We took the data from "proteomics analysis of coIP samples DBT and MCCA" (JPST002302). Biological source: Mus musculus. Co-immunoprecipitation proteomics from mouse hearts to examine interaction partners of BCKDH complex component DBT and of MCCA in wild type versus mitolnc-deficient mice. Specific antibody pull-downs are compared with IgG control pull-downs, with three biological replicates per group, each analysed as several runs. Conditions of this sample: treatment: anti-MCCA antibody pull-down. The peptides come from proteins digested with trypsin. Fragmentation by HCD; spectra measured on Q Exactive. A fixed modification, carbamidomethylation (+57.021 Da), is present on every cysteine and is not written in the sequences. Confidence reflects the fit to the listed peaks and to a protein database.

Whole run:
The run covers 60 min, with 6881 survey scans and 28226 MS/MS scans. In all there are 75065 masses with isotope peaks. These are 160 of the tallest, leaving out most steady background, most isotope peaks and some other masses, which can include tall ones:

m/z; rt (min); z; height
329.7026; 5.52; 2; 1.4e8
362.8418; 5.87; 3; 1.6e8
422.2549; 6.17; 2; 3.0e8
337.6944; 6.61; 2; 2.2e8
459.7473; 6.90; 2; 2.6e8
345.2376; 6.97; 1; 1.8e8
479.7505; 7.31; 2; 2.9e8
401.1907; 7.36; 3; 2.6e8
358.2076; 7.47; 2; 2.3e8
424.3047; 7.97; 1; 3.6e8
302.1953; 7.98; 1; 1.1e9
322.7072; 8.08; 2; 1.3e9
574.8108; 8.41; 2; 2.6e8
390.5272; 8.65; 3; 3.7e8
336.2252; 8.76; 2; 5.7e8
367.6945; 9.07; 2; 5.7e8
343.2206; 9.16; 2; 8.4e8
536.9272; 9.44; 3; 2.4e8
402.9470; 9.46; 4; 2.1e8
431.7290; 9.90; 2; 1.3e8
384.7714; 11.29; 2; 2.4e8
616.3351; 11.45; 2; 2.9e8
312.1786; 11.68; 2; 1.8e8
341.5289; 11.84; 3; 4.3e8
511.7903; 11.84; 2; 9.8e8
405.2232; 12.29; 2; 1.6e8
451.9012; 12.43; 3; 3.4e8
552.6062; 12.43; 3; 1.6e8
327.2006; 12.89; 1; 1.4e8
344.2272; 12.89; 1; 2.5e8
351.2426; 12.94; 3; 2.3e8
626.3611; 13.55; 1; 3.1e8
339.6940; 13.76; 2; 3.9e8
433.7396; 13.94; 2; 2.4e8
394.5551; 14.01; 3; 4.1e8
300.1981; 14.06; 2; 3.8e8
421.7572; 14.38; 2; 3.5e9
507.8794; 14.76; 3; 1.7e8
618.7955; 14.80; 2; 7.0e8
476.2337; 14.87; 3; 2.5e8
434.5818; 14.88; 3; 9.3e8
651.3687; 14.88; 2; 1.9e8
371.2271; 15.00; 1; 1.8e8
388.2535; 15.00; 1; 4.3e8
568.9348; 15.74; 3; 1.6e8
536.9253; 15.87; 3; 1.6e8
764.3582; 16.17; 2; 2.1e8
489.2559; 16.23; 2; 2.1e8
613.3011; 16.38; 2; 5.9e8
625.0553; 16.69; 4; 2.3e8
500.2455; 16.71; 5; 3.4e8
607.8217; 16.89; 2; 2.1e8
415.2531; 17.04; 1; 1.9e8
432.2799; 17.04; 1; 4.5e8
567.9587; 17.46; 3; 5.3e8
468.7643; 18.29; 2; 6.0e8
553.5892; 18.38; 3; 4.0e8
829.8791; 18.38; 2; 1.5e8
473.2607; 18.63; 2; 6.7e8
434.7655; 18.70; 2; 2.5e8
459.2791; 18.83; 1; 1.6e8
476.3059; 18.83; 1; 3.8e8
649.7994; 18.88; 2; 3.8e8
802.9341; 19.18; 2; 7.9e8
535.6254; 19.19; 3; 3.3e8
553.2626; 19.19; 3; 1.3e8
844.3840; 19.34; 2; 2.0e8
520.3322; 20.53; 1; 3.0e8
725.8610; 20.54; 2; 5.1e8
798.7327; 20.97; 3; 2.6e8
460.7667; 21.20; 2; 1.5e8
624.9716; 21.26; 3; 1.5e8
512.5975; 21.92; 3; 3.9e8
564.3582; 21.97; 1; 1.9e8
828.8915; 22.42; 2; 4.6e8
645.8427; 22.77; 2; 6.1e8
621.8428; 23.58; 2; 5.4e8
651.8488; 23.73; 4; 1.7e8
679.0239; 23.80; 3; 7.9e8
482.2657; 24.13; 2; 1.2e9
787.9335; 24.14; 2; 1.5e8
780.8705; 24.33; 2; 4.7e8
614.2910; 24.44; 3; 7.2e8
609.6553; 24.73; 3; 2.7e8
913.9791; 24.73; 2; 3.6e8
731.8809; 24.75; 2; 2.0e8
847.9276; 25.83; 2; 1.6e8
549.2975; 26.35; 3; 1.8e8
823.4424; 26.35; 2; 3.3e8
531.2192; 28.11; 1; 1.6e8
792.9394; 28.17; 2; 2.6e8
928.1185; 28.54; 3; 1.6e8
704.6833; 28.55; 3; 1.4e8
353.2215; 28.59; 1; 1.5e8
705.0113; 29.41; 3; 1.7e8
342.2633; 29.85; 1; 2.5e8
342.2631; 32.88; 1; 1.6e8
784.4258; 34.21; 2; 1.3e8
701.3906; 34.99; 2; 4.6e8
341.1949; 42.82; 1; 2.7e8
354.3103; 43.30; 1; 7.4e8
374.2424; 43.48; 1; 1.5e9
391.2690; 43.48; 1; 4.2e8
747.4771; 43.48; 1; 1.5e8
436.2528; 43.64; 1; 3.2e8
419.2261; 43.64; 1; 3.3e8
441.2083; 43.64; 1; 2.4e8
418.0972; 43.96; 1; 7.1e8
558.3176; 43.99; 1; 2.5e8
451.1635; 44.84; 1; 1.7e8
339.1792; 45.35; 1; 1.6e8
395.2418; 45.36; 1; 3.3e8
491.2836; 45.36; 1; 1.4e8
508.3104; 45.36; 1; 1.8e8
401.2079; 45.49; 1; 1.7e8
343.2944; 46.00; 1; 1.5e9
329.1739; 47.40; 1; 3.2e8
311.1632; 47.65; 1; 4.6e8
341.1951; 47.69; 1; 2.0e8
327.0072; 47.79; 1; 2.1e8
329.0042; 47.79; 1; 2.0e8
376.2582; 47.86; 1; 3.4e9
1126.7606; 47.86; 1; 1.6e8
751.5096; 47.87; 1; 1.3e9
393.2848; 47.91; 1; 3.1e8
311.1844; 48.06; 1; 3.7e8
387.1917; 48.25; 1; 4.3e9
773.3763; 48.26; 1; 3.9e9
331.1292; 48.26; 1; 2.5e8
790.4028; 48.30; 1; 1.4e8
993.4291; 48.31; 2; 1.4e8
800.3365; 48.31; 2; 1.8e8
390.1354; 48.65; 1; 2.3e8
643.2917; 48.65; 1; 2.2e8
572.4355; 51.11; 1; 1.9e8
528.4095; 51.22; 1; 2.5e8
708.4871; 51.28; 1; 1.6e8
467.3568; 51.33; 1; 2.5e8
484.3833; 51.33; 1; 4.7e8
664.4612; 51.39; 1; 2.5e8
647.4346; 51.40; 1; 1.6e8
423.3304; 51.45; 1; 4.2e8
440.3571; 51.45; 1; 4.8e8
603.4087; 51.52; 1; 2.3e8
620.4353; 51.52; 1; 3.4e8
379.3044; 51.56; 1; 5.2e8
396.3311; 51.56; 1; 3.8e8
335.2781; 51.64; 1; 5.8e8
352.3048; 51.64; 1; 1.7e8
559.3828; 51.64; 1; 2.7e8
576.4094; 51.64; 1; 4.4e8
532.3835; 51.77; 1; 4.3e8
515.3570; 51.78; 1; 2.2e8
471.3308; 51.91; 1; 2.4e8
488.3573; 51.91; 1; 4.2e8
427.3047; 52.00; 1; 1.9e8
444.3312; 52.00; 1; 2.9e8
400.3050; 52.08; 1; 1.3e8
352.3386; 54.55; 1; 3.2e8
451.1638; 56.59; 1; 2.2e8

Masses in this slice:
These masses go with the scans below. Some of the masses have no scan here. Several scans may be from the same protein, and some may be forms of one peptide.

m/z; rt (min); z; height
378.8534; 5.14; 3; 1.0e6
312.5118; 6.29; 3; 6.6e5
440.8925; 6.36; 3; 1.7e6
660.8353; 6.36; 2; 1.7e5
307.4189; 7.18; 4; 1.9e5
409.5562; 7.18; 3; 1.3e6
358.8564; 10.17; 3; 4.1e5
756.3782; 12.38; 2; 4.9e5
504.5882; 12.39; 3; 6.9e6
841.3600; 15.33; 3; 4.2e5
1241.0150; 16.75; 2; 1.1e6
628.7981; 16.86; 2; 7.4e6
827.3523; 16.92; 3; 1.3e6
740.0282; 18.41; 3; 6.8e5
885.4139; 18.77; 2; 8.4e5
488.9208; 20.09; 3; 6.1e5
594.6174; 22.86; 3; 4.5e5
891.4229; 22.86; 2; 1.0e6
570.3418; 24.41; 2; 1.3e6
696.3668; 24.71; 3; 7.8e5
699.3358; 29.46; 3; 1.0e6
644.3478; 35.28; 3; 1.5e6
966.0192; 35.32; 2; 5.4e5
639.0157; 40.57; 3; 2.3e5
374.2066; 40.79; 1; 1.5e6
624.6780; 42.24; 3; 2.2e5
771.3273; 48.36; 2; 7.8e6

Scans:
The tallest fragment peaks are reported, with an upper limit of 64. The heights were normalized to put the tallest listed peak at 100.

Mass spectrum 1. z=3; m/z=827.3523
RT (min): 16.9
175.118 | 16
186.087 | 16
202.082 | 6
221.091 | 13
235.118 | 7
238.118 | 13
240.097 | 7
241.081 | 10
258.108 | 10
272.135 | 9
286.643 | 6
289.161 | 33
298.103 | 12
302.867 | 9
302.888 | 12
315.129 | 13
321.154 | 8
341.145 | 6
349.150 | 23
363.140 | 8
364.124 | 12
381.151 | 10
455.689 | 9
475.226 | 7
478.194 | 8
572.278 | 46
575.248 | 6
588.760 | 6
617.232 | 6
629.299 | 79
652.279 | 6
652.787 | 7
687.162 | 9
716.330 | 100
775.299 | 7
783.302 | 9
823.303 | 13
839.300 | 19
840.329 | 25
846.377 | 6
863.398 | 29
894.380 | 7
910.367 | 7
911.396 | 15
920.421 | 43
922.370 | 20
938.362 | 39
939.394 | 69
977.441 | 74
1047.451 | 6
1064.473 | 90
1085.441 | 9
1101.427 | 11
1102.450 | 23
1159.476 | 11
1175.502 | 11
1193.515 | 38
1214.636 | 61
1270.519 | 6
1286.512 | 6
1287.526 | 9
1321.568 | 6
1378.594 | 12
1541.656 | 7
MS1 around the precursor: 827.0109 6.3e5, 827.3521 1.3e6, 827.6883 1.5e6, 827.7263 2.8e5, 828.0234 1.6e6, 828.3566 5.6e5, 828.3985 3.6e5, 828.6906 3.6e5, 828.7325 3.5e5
Candidates: {"QDHPSSMGVYGQESGGFSGPGENR": "confident"}
Source protein: RNA-binding protein EWS (Ewsr1, Q61545)
Matched peaks:
716.330	y7
1064.473	y11
629.299	y6
977.441	y10
939.394	b9
572.278	y5
920.421	y9
1193.515	y12
289.161	y2
863.398	y8
840.329	b8
1102.450	b10
349.150	YGQ internal
922.370	b9-NH3
175.118	y1
186.087	GQ internal
911.396	a9
238.118	y4++
823.303	b8-NH3
315.129	GQE internal
221.091	YG internal
364.124	b3-NH3
1378.594	y14
1175.502	y12-H2O
1159.476	b11
381.151	b3
258.108	QE internal
1085.441	b10-NH3
272.135	y2-NH3
783.302	b7
478.194	YGQE internal
363.140	b3-H2O
475.226	y4
235.118	HP internal
1541.656	y15
240.097	QE-H2O internal
286.643	y5++
1270.519	b12-NH3
846.377	y8-NH3
341.145	GPGE internal
1321.568	y13
202.082	SGG internal
1047.451	y11-NH3

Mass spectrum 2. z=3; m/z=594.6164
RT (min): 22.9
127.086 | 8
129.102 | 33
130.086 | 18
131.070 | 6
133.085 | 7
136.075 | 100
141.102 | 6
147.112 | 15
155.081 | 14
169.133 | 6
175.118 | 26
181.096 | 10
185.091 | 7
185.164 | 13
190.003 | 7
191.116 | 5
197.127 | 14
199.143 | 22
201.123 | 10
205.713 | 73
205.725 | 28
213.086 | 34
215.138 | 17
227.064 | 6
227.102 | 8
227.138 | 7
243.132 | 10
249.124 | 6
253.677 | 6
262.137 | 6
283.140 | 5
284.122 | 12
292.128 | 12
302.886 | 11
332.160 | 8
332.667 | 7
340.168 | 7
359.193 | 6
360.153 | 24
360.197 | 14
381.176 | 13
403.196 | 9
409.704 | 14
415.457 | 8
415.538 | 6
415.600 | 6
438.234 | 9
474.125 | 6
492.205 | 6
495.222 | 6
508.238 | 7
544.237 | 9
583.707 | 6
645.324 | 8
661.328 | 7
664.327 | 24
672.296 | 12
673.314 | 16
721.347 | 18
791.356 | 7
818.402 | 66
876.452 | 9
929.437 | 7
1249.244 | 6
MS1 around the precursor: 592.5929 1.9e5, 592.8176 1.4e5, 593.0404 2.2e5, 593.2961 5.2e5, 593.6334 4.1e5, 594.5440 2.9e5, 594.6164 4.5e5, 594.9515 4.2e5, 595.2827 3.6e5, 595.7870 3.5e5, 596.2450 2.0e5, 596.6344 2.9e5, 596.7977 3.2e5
Candidates: {"ELAPDFYQPGPEYQK": "confident"}
Source protein: Junctophilin-2 (Jph2, Q9ET78)
Matched peaks:
136.075	imm Y
818.402	y7
129.102	y1-H2O
360.153	PDF internal
664.327	y5
721.347	y6
130.086	y1-NH3
215.138	a2
673.314	b6
147.112	y1
409.704	y7++
381.176	PGPE internal
672.296	PGPEYQ internal
284.122	APD internal
243.132	b2
544.237	PGPEY internal
438.234	y3
645.324	a6
508.238	b5-H2O
929.437	y8-NH3
332.667	y5++
283.140	QPG internal

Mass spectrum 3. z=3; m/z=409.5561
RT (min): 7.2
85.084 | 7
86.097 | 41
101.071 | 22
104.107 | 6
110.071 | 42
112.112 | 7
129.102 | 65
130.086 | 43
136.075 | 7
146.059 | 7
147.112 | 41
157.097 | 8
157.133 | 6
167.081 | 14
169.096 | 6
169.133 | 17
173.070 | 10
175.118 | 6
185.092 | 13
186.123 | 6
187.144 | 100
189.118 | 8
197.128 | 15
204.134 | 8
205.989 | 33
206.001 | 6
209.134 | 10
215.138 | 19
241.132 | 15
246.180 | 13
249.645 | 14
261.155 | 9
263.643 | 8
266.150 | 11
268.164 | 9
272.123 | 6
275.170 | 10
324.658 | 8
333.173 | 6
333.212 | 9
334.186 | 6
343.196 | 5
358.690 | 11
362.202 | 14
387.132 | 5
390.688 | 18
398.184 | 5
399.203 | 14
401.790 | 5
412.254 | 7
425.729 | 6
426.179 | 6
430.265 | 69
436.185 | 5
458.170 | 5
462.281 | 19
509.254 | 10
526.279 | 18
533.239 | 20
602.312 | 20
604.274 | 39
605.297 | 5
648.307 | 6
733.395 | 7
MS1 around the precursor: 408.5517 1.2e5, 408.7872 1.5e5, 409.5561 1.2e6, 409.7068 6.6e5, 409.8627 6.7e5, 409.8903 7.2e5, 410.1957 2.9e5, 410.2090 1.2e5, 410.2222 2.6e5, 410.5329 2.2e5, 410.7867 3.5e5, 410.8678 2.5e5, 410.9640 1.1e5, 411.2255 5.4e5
Candidates: {"KM[Oxidation]LHVGDPSVK": "confident"}
Source protein: Plakophilin-2 (Pkp2, Q9CQ73)
Matched peaks:
430.265	y4
129.102	y1-H2O
130.086	y1-NH3
110.071	imm H
86.097	imm L/I
147.112	y1
602.312	y6
462.281	b4-CH4SO
390.688	b7-NH3++
526.279	b4
399.203	b7++
246.180	y2
509.254	b4-NH3
333.212	y3
263.643	b4++
412.254	y4-H2O
733.395	b7-CH4SO
333.173	b6-NH3++
272.123	VGD internal
398.184	M[Oxidation]LH internal

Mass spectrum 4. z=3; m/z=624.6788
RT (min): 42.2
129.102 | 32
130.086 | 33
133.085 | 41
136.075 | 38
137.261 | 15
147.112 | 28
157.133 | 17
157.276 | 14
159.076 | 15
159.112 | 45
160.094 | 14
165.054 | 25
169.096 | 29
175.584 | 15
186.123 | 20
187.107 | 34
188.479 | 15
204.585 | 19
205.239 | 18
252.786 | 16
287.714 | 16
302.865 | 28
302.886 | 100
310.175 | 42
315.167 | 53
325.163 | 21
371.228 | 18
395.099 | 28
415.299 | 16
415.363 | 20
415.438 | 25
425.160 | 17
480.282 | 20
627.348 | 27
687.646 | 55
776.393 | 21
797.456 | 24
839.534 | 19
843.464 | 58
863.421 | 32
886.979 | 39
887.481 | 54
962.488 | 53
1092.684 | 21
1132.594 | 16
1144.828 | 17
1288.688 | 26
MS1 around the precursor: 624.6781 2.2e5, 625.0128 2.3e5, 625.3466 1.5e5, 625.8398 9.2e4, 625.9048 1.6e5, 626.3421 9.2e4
Candidates: {"VSALNVLQDLGLFGLYK + a sodium ion in place of a proton (+21.982 Da) (site open)": "fairly confident"}
Source protein: Electrogenic aspartate/glutamate antiporter SLC25A12, mitochondrial (Slc25a12, Q8BH59)
Matched peaks:
843.464	y15++
887.481	y16++ 13C
962.488	b9
159.112	a2
310.175	y2
886.979	y16++
136.075	imm Y
187.107	b2
130.086	y1-NH3
129.102	y1-H2O
169.096	b2-H2O
147.112	y1
627.348	y5
1288.688	y11
797.456	y7
480.282	y4
371.228	b4
1132.594	b11

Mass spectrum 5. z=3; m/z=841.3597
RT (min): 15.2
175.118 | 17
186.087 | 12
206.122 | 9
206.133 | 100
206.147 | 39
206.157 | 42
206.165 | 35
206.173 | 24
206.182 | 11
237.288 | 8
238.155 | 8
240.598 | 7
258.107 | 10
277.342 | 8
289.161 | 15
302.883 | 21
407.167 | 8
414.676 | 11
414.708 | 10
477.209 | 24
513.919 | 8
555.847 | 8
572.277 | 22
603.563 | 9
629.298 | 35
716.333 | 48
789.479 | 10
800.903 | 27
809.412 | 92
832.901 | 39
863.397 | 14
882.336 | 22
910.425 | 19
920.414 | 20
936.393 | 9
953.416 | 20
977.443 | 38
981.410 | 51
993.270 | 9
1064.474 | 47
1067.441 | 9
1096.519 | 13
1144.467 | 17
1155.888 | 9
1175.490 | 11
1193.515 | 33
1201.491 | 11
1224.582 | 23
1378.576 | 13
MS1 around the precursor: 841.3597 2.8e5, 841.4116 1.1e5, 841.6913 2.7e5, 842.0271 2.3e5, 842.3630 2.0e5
Against scan 1, the neutral mass is about 42.02 Da heavier. Shared peaks include scan 1's y5, y6, y7, y8, y9, y10, y11 and y12. Shifted by that mass: that scan's b8 to 882.336, b9 to 981.410, b10 to 1144.467, b11 to 1201.491.
Candidates: {"[Delta:H(2)C(2)]-QDHPSSM[Oxidation]GVYGQESGGFSGPGENR": "leaning"}
Source protein: RNA-binding protein EWS (Ewsr1, Q61545), if the peptide is right
Matched peaks:
981.410	b9
716.333	y7
1064.474	y11
977.443	y10
629.298	y6
1193.515	y12
572.277	y5
882.336	b8
920.414	y9
953.416	a9
175.118	y1
1144.467	b10
289.161	y2
863.397	y8
1201.491	b11
407.167	b3

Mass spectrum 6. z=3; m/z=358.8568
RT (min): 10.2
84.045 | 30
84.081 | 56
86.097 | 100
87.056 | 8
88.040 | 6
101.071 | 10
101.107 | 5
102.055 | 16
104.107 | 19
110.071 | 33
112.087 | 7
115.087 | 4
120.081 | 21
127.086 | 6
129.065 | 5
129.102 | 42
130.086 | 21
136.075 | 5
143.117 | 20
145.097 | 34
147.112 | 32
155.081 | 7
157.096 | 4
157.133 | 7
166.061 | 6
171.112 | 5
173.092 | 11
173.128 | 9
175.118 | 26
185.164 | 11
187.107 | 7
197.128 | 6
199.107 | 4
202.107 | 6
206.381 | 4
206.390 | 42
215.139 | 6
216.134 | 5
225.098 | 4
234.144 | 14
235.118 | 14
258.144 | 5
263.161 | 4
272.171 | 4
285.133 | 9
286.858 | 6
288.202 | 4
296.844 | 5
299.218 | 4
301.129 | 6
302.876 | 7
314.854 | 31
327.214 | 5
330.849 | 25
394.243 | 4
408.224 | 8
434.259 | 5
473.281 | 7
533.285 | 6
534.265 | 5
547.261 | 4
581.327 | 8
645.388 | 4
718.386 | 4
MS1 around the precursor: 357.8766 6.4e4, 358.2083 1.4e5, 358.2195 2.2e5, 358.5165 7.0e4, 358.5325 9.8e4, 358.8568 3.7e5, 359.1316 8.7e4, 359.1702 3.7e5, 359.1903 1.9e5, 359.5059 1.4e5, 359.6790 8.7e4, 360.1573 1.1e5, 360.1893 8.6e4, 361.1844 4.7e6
Candidates: {"TASPHFTVSK": "confident"}
Source protein: Titin (Ttn, A2ASS6)
Matched peaks:
84.081	imm K-NH3
129.102	y1-H2O
145.097	a2
110.071	imm H
147.112	y1
120.081	imm F
130.086	y1-NH3
234.144	y2
173.092	b2
408.224	y7++
581.327	y5
155.081	b2-H2O
216.134	y2-H2O
101.107	imm K
434.259	y4
718.386	y6

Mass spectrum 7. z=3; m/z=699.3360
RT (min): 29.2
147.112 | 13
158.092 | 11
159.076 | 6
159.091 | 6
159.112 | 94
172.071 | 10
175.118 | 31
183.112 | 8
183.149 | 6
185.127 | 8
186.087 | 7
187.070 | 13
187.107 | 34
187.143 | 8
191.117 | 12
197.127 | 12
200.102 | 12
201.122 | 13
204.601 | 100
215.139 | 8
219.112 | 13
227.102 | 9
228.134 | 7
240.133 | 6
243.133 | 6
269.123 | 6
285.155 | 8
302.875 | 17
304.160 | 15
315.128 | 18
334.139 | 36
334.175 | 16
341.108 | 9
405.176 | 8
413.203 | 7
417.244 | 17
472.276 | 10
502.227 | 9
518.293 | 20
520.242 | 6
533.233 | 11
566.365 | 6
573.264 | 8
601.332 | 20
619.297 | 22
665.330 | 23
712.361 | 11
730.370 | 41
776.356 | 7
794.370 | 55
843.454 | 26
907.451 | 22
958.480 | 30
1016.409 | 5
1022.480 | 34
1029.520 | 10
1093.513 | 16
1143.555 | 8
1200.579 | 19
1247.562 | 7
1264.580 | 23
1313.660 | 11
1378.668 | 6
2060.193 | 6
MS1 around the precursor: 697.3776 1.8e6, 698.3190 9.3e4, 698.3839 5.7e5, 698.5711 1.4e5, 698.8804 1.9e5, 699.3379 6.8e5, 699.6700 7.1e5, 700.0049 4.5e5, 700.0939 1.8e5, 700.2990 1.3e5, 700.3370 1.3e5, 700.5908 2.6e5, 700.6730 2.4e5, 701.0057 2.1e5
Candidates: {"SVFADAQLGNADIEM[Oxidation]TLER": "confident"}
Source protein: Plakophilin-2 (Pkp2, Q9CQ73)
Matched peaks:
159.112	a2
794.370	y6
730.370	y6-CH4SO
334.139	FAD internal
1022.480	y8
187.107	b2
175.118	y1
958.480	y8-CH4SO
843.454	y7-CH4SO
665.330	y5
1264.580	y11
907.451	y7
601.332	y5-CH4SO
518.293	y4
1200.579	y11-CH4SO
315.128	DAQ internal
417.244	y3
334.175	b3
1093.513	y9
304.160	y2
219.112	FA internal
187.070	AD internal
191.117	FA-CO internal
200.102	AQ internal
197.127	TL-H2O internal
158.092	y1-NH3
1313.660	y12-CH4SO
172.071	GN internal
1029.520	y9-CH4SO
502.227	b5-H2O
187.143	TL-CO internal
405.176	FADA internal
573.264	b6-H2O
285.155	LGN internal
1143.555	y10-CH4SO
215.139	TL internal
186.087	NA internal
776.356	y6-H2O
1247.562	y11-NH3
243.133	IE internal
520.242	b5
159.076	AD-CO internal

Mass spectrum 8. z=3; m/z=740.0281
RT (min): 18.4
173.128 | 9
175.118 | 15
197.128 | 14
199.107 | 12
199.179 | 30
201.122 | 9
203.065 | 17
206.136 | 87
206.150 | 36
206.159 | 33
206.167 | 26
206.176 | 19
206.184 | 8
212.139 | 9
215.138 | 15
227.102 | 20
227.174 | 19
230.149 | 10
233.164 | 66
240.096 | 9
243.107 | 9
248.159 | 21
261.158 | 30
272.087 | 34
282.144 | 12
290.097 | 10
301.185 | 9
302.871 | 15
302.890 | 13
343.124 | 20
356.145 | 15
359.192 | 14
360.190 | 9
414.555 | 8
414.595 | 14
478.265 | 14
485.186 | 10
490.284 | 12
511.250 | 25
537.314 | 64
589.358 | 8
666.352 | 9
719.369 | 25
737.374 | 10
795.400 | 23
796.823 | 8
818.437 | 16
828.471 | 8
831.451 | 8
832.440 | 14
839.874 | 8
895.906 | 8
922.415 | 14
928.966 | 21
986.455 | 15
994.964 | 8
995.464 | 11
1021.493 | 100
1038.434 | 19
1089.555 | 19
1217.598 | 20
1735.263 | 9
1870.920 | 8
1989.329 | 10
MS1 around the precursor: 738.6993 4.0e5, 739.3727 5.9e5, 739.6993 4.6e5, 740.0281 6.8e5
Candidates: {"SDSAPPSPVSATVPEEEPPAPR isolated at M+1": "fairly confident"}
Source protein: Junctophilin-2 (Jph2, Q9ET78)
Matched peaks:
1021.493	y9
537.314	y5
272.087	b3-H2O
511.250	y9++
795.400	y7
928.966	y18++
343.124	b4-H2O
203.065	b2
175.118	y1
356.145	PEE internal
359.192	VSAT internal
478.265	PPSPV internal
282.144	PPS internal
485.186	PEEE internal
290.097	b3
666.352	y6

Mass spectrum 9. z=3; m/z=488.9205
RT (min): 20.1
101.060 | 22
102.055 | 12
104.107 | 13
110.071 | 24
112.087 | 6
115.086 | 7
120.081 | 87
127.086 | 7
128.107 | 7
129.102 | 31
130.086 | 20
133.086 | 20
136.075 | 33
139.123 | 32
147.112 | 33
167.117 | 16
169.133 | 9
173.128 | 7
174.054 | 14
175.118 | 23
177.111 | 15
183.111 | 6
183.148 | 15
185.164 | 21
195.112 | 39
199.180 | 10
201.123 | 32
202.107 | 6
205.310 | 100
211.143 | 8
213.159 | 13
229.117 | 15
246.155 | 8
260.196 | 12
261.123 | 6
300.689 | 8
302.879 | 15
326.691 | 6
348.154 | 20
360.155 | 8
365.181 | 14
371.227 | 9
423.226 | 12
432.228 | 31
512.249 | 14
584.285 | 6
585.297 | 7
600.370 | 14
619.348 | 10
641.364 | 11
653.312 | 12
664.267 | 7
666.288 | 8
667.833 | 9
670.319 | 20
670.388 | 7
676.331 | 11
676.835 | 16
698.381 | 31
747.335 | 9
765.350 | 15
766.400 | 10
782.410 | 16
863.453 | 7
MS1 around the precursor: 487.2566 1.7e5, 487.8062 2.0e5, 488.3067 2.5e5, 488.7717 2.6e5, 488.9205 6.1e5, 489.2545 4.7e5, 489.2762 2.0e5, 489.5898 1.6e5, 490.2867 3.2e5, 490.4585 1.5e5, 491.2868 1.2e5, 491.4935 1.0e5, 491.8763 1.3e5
Candidates: {"ILREEGPSAFW[Dioxidation]K": "fairly confident"}
Source protein: Electrogenic aspartate/glutamate antiporter SLC25A12, mitochondrial (Slc25a12, Q8BH59)
Matched peaks:
120.081	imm F
147.112	y1
129.102	y1-H2O
698.381	b6
130.086	y1-NH3
670.319	y5
348.154	y2-NH3
676.835	y11++ 13C
512.249	y3
365.181	y2
102.055	imm E
676.331	y11++
641.364	b5
199.180	a2
670.388	a6
112.087	imm R-NH3

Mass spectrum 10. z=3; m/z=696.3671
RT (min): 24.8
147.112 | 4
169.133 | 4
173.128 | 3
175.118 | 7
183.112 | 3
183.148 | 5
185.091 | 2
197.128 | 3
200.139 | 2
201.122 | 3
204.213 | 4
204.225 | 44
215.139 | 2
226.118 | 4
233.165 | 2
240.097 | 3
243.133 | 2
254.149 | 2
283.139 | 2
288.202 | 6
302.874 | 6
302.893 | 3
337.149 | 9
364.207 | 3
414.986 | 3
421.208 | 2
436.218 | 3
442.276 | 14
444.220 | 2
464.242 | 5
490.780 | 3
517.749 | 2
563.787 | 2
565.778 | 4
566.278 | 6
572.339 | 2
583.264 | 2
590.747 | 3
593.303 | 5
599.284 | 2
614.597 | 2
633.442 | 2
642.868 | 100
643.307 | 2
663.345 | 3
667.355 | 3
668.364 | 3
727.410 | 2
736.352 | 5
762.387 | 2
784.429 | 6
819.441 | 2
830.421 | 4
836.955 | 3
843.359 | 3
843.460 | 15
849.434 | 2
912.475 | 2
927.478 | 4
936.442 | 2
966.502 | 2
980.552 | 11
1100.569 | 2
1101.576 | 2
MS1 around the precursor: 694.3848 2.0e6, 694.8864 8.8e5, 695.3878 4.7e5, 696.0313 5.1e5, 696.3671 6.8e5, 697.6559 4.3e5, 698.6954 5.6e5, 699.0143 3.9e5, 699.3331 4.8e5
Candidates: {"EQPPPEVTDIPVGPSTGLPR isolated at M+1": "leaning"}
Source protein: Beta-taxilin (Txlnb, Q8VBT1), if the peptide is right
Matched peaks:
442.276	y4
980.552	y10
337.149	b3-H2O
175.118	y1
784.429	y8
364.207	y7++
240.097	b2-H2O
490.780	y10++
727.410	y7

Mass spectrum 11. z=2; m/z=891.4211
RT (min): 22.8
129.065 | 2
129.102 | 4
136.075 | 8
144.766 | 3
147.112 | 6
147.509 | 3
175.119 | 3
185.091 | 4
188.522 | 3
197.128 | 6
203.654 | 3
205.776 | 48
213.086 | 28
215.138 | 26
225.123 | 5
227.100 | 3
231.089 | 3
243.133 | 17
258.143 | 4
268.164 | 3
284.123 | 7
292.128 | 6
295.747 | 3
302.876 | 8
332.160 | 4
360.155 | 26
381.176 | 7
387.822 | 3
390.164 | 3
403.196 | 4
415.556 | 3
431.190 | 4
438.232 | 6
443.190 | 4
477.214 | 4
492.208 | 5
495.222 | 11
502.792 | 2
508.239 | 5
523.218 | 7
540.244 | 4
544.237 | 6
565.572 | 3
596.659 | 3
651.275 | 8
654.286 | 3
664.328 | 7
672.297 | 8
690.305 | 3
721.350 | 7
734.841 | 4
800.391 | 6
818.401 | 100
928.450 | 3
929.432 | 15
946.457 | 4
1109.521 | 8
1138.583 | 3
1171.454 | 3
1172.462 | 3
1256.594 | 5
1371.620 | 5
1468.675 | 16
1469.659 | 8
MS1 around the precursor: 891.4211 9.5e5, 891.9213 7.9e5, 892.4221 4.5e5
Same neutral mass as scan 2, at another charge and at about the same time. The peaks in common include that scan's b2, y1, y3, y5, y6 and y7.
Candidates: {"ELAPDFYQPGPEYQK": "confident"}
Source protein: Junctophilin-2 (Jph2, Q9ET78)
Matched peaks:
818.401	y7
213.086	PD internal
215.138	a2
360.155	PDF internal
243.133	b2
1468.675	y12
929.432	y8-NH3
651.275	PDFYQ internal
672.297	PGPEYQ internal
136.075	imm Y
1109.521	y9
664.328	y5
284.123	APD internal
523.218	PDFY internal
381.176	PGPE internal
721.350	y6
800.391	y7-H2O
544.237	PGPEY internal
292.128	YQ internal
438.232	y3
147.112	y1
1256.594	y10
225.123	b2-H2O
508.239	b5-H2O
1371.620	y11
946.457	y8
129.102	y1-H2O
734.841	y12++
431.190	APDF internal
258.143	y2-NH3
185.091	PD-CO internal
227.100	PE internal
928.450	y8-H2O
390.164	PEY internal

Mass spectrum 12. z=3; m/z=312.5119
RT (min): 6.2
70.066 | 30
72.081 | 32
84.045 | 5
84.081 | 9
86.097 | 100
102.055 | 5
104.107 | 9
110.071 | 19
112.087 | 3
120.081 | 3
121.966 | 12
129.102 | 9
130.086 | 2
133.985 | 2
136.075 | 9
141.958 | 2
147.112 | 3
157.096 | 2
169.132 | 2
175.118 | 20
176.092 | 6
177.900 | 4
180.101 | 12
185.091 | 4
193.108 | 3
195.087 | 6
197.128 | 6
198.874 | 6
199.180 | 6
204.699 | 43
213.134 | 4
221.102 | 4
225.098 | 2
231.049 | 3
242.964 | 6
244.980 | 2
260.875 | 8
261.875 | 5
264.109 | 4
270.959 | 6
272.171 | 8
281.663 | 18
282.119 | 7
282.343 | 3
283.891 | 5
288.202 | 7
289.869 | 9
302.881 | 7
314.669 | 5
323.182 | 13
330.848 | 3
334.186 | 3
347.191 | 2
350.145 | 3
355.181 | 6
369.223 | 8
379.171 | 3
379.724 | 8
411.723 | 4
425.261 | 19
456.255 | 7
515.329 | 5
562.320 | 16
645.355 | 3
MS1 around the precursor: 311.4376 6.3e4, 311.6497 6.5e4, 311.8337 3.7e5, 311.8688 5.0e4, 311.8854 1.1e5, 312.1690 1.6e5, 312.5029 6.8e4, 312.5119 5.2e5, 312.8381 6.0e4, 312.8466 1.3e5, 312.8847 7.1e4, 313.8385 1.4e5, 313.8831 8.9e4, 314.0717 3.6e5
Candidates: {"LLM[Oxidation]HHIR": "confident"}
Source protein: Dynamin-1-like protein (Dnm1l, Q8K1M6)
Matched peaks:
86.097	imm L/I
175.118	y1
425.261	y3
110.071	imm H
281.663	y4++
562.320	y4
323.182	y5-CH4SO++
379.724	y6-CH4SO++
288.202	y2
355.181	y5++
199.180	a2
213.134	y3++
411.723	y6++
645.355	y5-CH4SO
112.087	imm R-NH3
Probably co-isolated: GHSPVSPPR [z=3] - b2 195.087, y2 272.171, b3 282.119, y3 369.223, b4 379.171, y4 456.255

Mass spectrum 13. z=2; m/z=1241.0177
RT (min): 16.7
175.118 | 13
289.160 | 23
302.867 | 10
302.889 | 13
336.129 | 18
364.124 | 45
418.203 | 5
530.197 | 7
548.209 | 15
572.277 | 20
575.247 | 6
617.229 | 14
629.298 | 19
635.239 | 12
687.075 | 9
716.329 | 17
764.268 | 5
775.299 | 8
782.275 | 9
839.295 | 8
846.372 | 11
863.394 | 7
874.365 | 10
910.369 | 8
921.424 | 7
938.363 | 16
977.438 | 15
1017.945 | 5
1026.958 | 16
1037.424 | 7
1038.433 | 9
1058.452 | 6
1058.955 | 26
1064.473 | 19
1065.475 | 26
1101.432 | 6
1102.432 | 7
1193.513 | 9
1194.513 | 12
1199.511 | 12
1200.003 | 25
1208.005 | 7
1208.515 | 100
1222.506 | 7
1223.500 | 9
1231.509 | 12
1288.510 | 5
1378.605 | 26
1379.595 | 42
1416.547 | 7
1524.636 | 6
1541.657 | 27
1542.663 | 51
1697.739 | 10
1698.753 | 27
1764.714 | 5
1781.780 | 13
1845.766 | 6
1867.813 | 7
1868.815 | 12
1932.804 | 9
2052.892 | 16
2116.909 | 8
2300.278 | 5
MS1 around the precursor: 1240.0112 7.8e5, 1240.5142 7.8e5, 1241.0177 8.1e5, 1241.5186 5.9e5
Relative to scan 1, the neutral mass is about 0.99 Da heavier. Recurring here: that scan's y6, y7, y8, y10, y11, y12, y14 and y15.
Candidates: {"Q[Deamidated]DHPSSMGVYGQESGGFSGPGENR": "fairly confident", "QDHPSSMGVYGQESGGFSGPGENR isolated at M+1": "doubtful"}
Source protein: RNA-binding protein EWS (Ewsr1, Q61545)
Matched peaks for the leading candidate:
364.124	b3-H2O
1541.657	y15
1378.605	y14
289.160	y2
572.277	y5
1064.473	y11
629.298	y6
716.329	y7
977.438	y10
548.209	b5-H2O
175.118	y1
635.239	b6-H2O
1194.513	y12 13C
846.372	y8-NH3
1697.739	y17
1193.513	y12
863.394	y8
1524.636	y15-NH3
1288.510	b12
418.203	y3

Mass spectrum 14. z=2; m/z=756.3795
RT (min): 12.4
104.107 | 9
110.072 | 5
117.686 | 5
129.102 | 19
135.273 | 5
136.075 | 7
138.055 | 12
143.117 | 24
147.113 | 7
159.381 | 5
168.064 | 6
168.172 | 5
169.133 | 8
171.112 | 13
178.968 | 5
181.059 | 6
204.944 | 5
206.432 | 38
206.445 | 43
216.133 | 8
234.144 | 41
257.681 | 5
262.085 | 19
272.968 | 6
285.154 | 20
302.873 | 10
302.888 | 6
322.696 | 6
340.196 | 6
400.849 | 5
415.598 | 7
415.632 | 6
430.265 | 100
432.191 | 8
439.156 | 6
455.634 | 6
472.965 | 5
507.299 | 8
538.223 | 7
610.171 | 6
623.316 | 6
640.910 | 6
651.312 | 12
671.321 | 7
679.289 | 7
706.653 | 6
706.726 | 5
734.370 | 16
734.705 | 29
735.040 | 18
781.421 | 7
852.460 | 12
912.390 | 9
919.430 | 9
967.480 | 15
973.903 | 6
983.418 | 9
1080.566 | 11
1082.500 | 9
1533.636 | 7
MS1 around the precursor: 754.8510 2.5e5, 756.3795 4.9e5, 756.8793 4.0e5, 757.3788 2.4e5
Candidates: {"AVNM[Oxidation]LDADHVPVSK": "confident"}
Source protein: Plakophilin-2 (Pkp2, Q9CQ73)
Matched peaks:
430.265	y4
234.144	y2
143.117	a2
285.154	b3
129.102	y1-H2O
262.085	NM[Oxidation] internal
967.480	y9
171.112	b2
852.460	y8
1080.566	y10
983.418	b9
1082.500	b10
919.430	b9-CH4SO
216.133	y2-H2O
432.191	b4
671.321	y12++
781.421	y7
147.113	y1
439.156	DADH internal
110.072	imm H

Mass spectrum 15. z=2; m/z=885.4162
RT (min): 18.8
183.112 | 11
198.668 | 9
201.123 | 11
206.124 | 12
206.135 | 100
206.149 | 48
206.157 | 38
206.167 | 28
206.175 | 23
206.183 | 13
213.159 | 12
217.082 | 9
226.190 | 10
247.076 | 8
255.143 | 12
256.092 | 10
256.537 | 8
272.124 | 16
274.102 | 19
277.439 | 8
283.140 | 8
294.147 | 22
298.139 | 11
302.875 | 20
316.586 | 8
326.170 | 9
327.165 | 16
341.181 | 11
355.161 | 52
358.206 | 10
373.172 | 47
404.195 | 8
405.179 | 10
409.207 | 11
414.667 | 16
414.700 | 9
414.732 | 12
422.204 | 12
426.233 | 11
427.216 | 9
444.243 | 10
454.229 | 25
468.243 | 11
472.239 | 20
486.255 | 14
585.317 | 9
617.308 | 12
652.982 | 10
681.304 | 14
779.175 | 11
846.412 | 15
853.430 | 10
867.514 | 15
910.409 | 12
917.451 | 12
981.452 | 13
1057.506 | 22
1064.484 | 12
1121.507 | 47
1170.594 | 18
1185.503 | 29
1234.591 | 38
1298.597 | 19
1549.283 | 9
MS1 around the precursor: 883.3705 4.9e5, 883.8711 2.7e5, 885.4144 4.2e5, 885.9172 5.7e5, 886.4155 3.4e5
Candidates: {"VGDTVLGM[Oxidation]ATQCVQM[Oxidation]K": "confident"}
Source protein: Protein argonaute-2 (Ago2, Q8CJG0)
Matched peaks:
355.161	b4-H2O
373.172	b4
1121.507	y10-CH4SO
1234.591	y11-CH4SO
1185.503	y10
454.229	b5-H2O
294.147	y2
472.239	b5
274.102	GDT internal
1298.597	y11
272.124	b3
846.412	y7-CH4SO
681.304	y5
981.452	y8
917.451	y8-CH4SO
422.204	y3
617.308	y5-CH4SO
910.409	y7
1064.484	y9-CH4SO
358.206	y3-CH4SO
405.179	y3-NH3
256.092	GDT-H2O internal
444.243	a5
585.317	b6
404.195	y3-H2O

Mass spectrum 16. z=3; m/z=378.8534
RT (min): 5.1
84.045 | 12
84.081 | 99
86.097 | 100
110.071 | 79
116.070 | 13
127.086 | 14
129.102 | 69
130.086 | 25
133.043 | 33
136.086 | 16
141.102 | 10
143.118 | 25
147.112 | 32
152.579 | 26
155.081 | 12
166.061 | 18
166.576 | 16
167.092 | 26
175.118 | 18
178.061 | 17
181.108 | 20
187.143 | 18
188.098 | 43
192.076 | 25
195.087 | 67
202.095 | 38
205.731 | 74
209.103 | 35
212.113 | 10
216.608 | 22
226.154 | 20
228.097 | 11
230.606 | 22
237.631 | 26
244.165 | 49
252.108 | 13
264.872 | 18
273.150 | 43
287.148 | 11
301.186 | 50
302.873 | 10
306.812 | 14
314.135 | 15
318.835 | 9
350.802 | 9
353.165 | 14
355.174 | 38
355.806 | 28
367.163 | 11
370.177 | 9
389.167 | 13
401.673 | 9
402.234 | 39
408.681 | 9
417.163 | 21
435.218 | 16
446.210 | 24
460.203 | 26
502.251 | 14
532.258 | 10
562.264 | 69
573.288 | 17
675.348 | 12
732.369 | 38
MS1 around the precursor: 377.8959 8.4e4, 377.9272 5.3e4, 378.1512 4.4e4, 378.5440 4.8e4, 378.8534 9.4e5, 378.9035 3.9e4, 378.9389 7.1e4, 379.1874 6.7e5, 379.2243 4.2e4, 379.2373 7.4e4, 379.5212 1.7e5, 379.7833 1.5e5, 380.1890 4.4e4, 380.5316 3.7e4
Candidates: {"AHGHGLCTGPK": "confident"}
Source protein: Junctophilin-2 (Jph2, Q9ET78) (or a close relative)
Matched peaks:
86.097	imm L/I
84.081	imm K-NH3
110.071	imm H
129.102	y1-H2O
562.264	y5
195.087	HG internal
301.186	y3
244.165	y2
402.234	y4
355.174	y10+++
202.095	b4++
732.369	y7
209.103	b2
133.043	imm C(cam)
147.112	y1
460.203	b5
167.092	HG-CO internal
130.086	y1-NH3
230.606	b5++
226.154	y2-H2O
181.108	a2
573.288	b6
435.218	y8++
127.086	GP-CO internal
252.108	GHG internal
389.167	HGHG internal
155.081	GP internal
675.348	y6
367.163	b7++
287.148	b6++
532.258	y10++
408.681	b8-H2O++

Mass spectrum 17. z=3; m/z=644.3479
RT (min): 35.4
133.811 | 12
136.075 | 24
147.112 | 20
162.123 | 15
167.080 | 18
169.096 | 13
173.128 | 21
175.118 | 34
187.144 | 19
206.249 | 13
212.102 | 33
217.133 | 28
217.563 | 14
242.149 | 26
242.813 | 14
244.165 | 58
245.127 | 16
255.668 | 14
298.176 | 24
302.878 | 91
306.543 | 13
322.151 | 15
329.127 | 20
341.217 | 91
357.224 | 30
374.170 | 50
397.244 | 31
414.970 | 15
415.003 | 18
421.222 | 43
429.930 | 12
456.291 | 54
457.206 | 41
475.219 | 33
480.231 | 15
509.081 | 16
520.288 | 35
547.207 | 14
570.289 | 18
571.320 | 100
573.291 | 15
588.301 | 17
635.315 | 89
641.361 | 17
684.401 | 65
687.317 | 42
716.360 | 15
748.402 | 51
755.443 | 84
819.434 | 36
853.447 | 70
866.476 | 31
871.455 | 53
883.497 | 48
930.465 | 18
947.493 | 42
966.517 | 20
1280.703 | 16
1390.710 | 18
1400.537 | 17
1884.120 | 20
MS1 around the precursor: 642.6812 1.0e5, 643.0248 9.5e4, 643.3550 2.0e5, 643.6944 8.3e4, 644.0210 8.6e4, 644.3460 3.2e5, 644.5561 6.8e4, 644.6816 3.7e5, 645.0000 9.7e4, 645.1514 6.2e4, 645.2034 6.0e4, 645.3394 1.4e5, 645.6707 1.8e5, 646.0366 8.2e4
Candidates: {"LPSVPFETIQALDVVM[Oxidation]R": "confident"}
Source protein: Protein argonaute-2 (Ago2, Q8CJG0)
Matched peaks:
571.320	y5-CH4SO
635.315	y5
755.443	y7-CH4SO
853.447	b8-H2O
684.401	y6-CH4SO
456.291	y4-CH4SO
871.455	b8
748.402	y6
374.170	PFE internal
883.497	y8-CH4SO
421.222	y3
947.493	y8
819.434	y7
520.288	y4
175.118	y1
475.219	PFET internal
397.244	b4
357.224	y3-CH4SO
298.176	b3
966.517	b9-H2O
930.465	y8-NH3
641.361	b6
588.301	PFETI internal
322.151	y2
716.360	PFETIQ internal

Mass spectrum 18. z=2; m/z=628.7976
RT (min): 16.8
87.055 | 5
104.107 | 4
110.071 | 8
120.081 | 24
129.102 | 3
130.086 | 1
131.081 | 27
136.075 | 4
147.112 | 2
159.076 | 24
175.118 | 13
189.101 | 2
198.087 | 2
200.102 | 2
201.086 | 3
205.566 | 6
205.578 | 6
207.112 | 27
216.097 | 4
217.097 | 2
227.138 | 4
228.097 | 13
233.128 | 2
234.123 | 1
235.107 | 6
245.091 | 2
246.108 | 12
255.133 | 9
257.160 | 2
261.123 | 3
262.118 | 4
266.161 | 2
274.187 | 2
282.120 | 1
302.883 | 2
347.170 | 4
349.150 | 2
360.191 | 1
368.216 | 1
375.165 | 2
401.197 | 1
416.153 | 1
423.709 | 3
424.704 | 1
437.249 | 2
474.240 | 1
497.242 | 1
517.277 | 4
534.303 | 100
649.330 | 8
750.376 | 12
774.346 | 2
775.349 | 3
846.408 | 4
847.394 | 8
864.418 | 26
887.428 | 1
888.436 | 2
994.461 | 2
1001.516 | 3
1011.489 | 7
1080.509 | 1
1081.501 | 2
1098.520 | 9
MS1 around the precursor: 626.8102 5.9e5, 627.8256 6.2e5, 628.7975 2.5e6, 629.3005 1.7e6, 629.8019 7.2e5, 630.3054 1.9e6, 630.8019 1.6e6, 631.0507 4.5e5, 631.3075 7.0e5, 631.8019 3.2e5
Candidates: {"SASFNTDPYVR": "confident"}
Source protein: Protein argonaute-2 (Ago2, Q8CJG0)
Matched peaks:
534.303	y4
131.081	a2
207.112	SF-CO internal
864.418	y7
120.081	imm F
159.076	b2
228.097	b3-H2O
175.118	y1
750.376	y6
246.108	b3
1098.520	y9
649.330	y5
847.394	y7-NH3
1011.489	y8
235.107	SF internal
87.055	imm N
517.277	y4-NH3
136.075	imm Y
216.097	NT internal
262.118	FN internal
846.408	y7-H2O
423.709	y7-H2O++
261.123	PY internal
375.165	b4-H2O
274.187	y2
217.097	SF-H2O internal
437.249	y3
349.150	SFN internal
1081.501	y9-NH3
994.461	y8-NH3
198.087	NT-H2O internal
257.160	y2-NH3
233.128	PY-CO internal
1080.509	y9-H2O
234.123	FN-CO internal
497.242	y8-H2O++
360.191	PYV internal

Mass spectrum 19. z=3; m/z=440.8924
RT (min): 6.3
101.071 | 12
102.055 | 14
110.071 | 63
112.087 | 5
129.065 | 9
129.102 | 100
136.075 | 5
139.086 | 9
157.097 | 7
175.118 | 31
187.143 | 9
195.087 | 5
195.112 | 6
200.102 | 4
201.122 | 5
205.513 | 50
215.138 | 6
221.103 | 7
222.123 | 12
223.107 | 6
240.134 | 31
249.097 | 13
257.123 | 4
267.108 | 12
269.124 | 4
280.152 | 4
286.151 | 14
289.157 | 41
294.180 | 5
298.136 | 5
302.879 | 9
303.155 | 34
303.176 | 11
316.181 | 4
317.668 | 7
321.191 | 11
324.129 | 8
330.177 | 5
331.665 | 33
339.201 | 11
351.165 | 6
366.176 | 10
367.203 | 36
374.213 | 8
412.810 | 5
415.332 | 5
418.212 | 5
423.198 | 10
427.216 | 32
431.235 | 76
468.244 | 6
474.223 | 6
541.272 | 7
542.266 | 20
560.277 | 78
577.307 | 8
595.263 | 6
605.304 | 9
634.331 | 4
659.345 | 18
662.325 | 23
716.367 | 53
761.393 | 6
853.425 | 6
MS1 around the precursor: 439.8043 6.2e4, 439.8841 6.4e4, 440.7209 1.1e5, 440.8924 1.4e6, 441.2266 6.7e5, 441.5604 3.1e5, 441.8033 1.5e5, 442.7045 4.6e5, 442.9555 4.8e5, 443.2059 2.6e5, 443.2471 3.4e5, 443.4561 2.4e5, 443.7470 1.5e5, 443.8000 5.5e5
Candidates: {"[Gln->pyro-Glu]-QKVEHGVEGAQR": "confident"}
Source protein: Junctophilin-2 (Jph2, Q9ET78)
Matched peaks:
129.102	GV-CO internal
560.277	y5
431.235	y4
110.071	imm H
716.367	y7
303.155	b5++
331.665	b6++
427.216	y8++
175.118	y1
240.134	b2
662.325	b6
542.266	y5-H2O
659.345	y6
102.055	imm E
286.151	y2-NH3
249.097	EH-H2O internal
101.071	imm Q
222.123	b2-H2O
267.108	EH internal
303.176	y2
321.191	b3-H2O
339.201	b3
423.198	VEHG internal
366.176	VEH internal
605.304	b5
129.065	GA internal
374.213	y3
577.307	a5
324.129	EHG internal
541.272	y10++
157.097	GV internal
853.425	y8
468.244	b4
761.393	b7
223.107	b2-NH3
112.087	imm R-NH3
418.212	y8-H2O++
330.177	y6++
195.087	HG internal
634.331	a6
257.123	GAQ internal
200.102	AQ internal

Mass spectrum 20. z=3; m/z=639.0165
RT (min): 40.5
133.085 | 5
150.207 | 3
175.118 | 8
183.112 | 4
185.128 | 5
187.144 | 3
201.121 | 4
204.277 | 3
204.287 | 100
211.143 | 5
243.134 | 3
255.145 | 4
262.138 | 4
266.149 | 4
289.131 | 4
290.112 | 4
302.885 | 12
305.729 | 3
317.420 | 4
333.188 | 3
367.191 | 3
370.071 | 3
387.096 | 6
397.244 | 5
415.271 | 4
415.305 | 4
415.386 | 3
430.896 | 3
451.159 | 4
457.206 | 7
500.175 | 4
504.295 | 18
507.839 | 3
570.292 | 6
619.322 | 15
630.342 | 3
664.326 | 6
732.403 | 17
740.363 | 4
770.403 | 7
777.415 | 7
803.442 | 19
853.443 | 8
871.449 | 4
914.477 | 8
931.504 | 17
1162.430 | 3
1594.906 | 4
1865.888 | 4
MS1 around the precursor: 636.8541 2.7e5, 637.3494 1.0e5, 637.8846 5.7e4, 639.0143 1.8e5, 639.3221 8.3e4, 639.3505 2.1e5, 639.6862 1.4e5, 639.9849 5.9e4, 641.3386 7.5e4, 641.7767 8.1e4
Relative to scan 17, this peptide measures about 15.99 Da lighter. The peaks in common include scan 17's b4, b8 and y1. Moved by the same mass: scan 17's y4 to 504.295, y5 to 619.322, y6 to 732.403, y7 to 803.442, y8 to 931.504.
Candidates: {"LPSVPFETIQALDVVMR": "confident"}
Source protein: Protein argonaute-2 (Ago2, Q8CJG0)
Matched peaks:
803.442	y7
504.295	y4
732.403	y6
931.504	y8
619.322	y5
914.477	y8-NH3
853.443	b8-H2O
175.118	y1
770.403	b7
211.143	b2
397.244	b4
289.131	y2-NH3
871.449	b8

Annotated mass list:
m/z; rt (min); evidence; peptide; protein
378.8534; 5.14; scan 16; AHGHGLCTGPK; Jph2 (or a close relative)
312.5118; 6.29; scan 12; LLM[Oxidation]HHIR; Dnm1l
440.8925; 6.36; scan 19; [Gln->pyro-Glu]-QKVEHGVEGAQR; Jph2
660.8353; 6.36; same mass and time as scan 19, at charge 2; [Gln->pyro-Glu]-QKVEHGVEGAQR; Jph2
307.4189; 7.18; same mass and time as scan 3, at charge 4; KM[Oxidation]LHVGDPSVK; Pkp2
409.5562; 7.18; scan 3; KM[Oxidation]LHVGDPSVK; Pkp2
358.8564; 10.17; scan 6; TASPHFTVSK; Ttn
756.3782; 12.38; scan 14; AVNM[Oxidation]LDADHVPVSK; Pkp2
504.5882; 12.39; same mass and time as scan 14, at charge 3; AVNM[Oxidation]LDADHVPVSK; Pkp2
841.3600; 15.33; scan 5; [Delta:H(2)C(2)]-QDHPSSM[Oxidation]GVYGQESGGFSGPGENR (uncertain); Ewsr1, if the peptide is right
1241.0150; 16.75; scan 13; Q[Deamidated]DHPSSMGVYGQESGGFSGPGENR (modification uncertain); Ewsr1
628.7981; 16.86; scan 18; SASFNTDPYVR; Ago2
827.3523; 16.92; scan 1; QDHPSSMGVYGQESGGFSGPGENR; Ewsr1
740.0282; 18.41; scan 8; SDSAPPSPVSATVPEEEPPAPR isolated at M+1; Jph2
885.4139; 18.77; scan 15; VGDTVLGM[Oxidation]ATQCVQM[Oxidation]K; Ago2
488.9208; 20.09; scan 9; ILREEGPSAFW[Dioxidation]K; Slc25a12
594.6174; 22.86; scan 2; ELAPDFYQPGPEYQK; Jph2
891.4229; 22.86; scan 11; ELAPDFYQPGPEYQK; Jph2
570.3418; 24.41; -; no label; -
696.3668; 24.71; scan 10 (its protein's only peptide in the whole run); EQPPPEVTDIPVGPSTGLPR isolated at M+1 (uncertain); Txlnb, if the peptide is right (rests on one peptide)
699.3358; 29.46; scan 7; SVFADAQLGNADIEM[Oxidation]TLER; Pkp2
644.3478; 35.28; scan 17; LPSVPFETIQALDVVM[Oxidation]R; Ago2
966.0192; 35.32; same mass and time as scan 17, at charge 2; LPSVPFETIQALDVVM[Oxidation]R; Ago2
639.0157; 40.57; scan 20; LPSVPFETIQALDVVMR; Ago2
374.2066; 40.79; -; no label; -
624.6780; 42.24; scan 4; VSALNVLQDLGLFGLYK with a sodium ion in place of a proton (+21.982 Da); the site is not settled; Slc25a12
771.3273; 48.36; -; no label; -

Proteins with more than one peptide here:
- Scans 2, 8, 11, 16 and 19: 4 peptides of Junctophilin-2 (Jph2, Q9ET78). These scans cover residues 23-33, 358-369, 415-429 and 591-612 of its 696 residues. 1 of the peptides could also come from a close relative.
- Scans 3, 7 and 14: 3 peptides of Plakophilin-2 (Pkp2, Q9CQ73). These scans cover residues 295-327 and 650-660 of its 795 residues.
- Scans 4 and 9: 2 peptides of Electrogenic aspartate/glutamate antiporter SLC25A12, mitochondrial (Slc25a12, Q8BH59). These scans cover residues 466-482 and 567-578 of its 677 residues.
- Scans 15, 17, 18 and 20: 3 peptides of Protein argonaute-2 (Ago2, Q8CJG0). These scans cover residues 152-168, 386-396 and 536-551 of its 860 residues.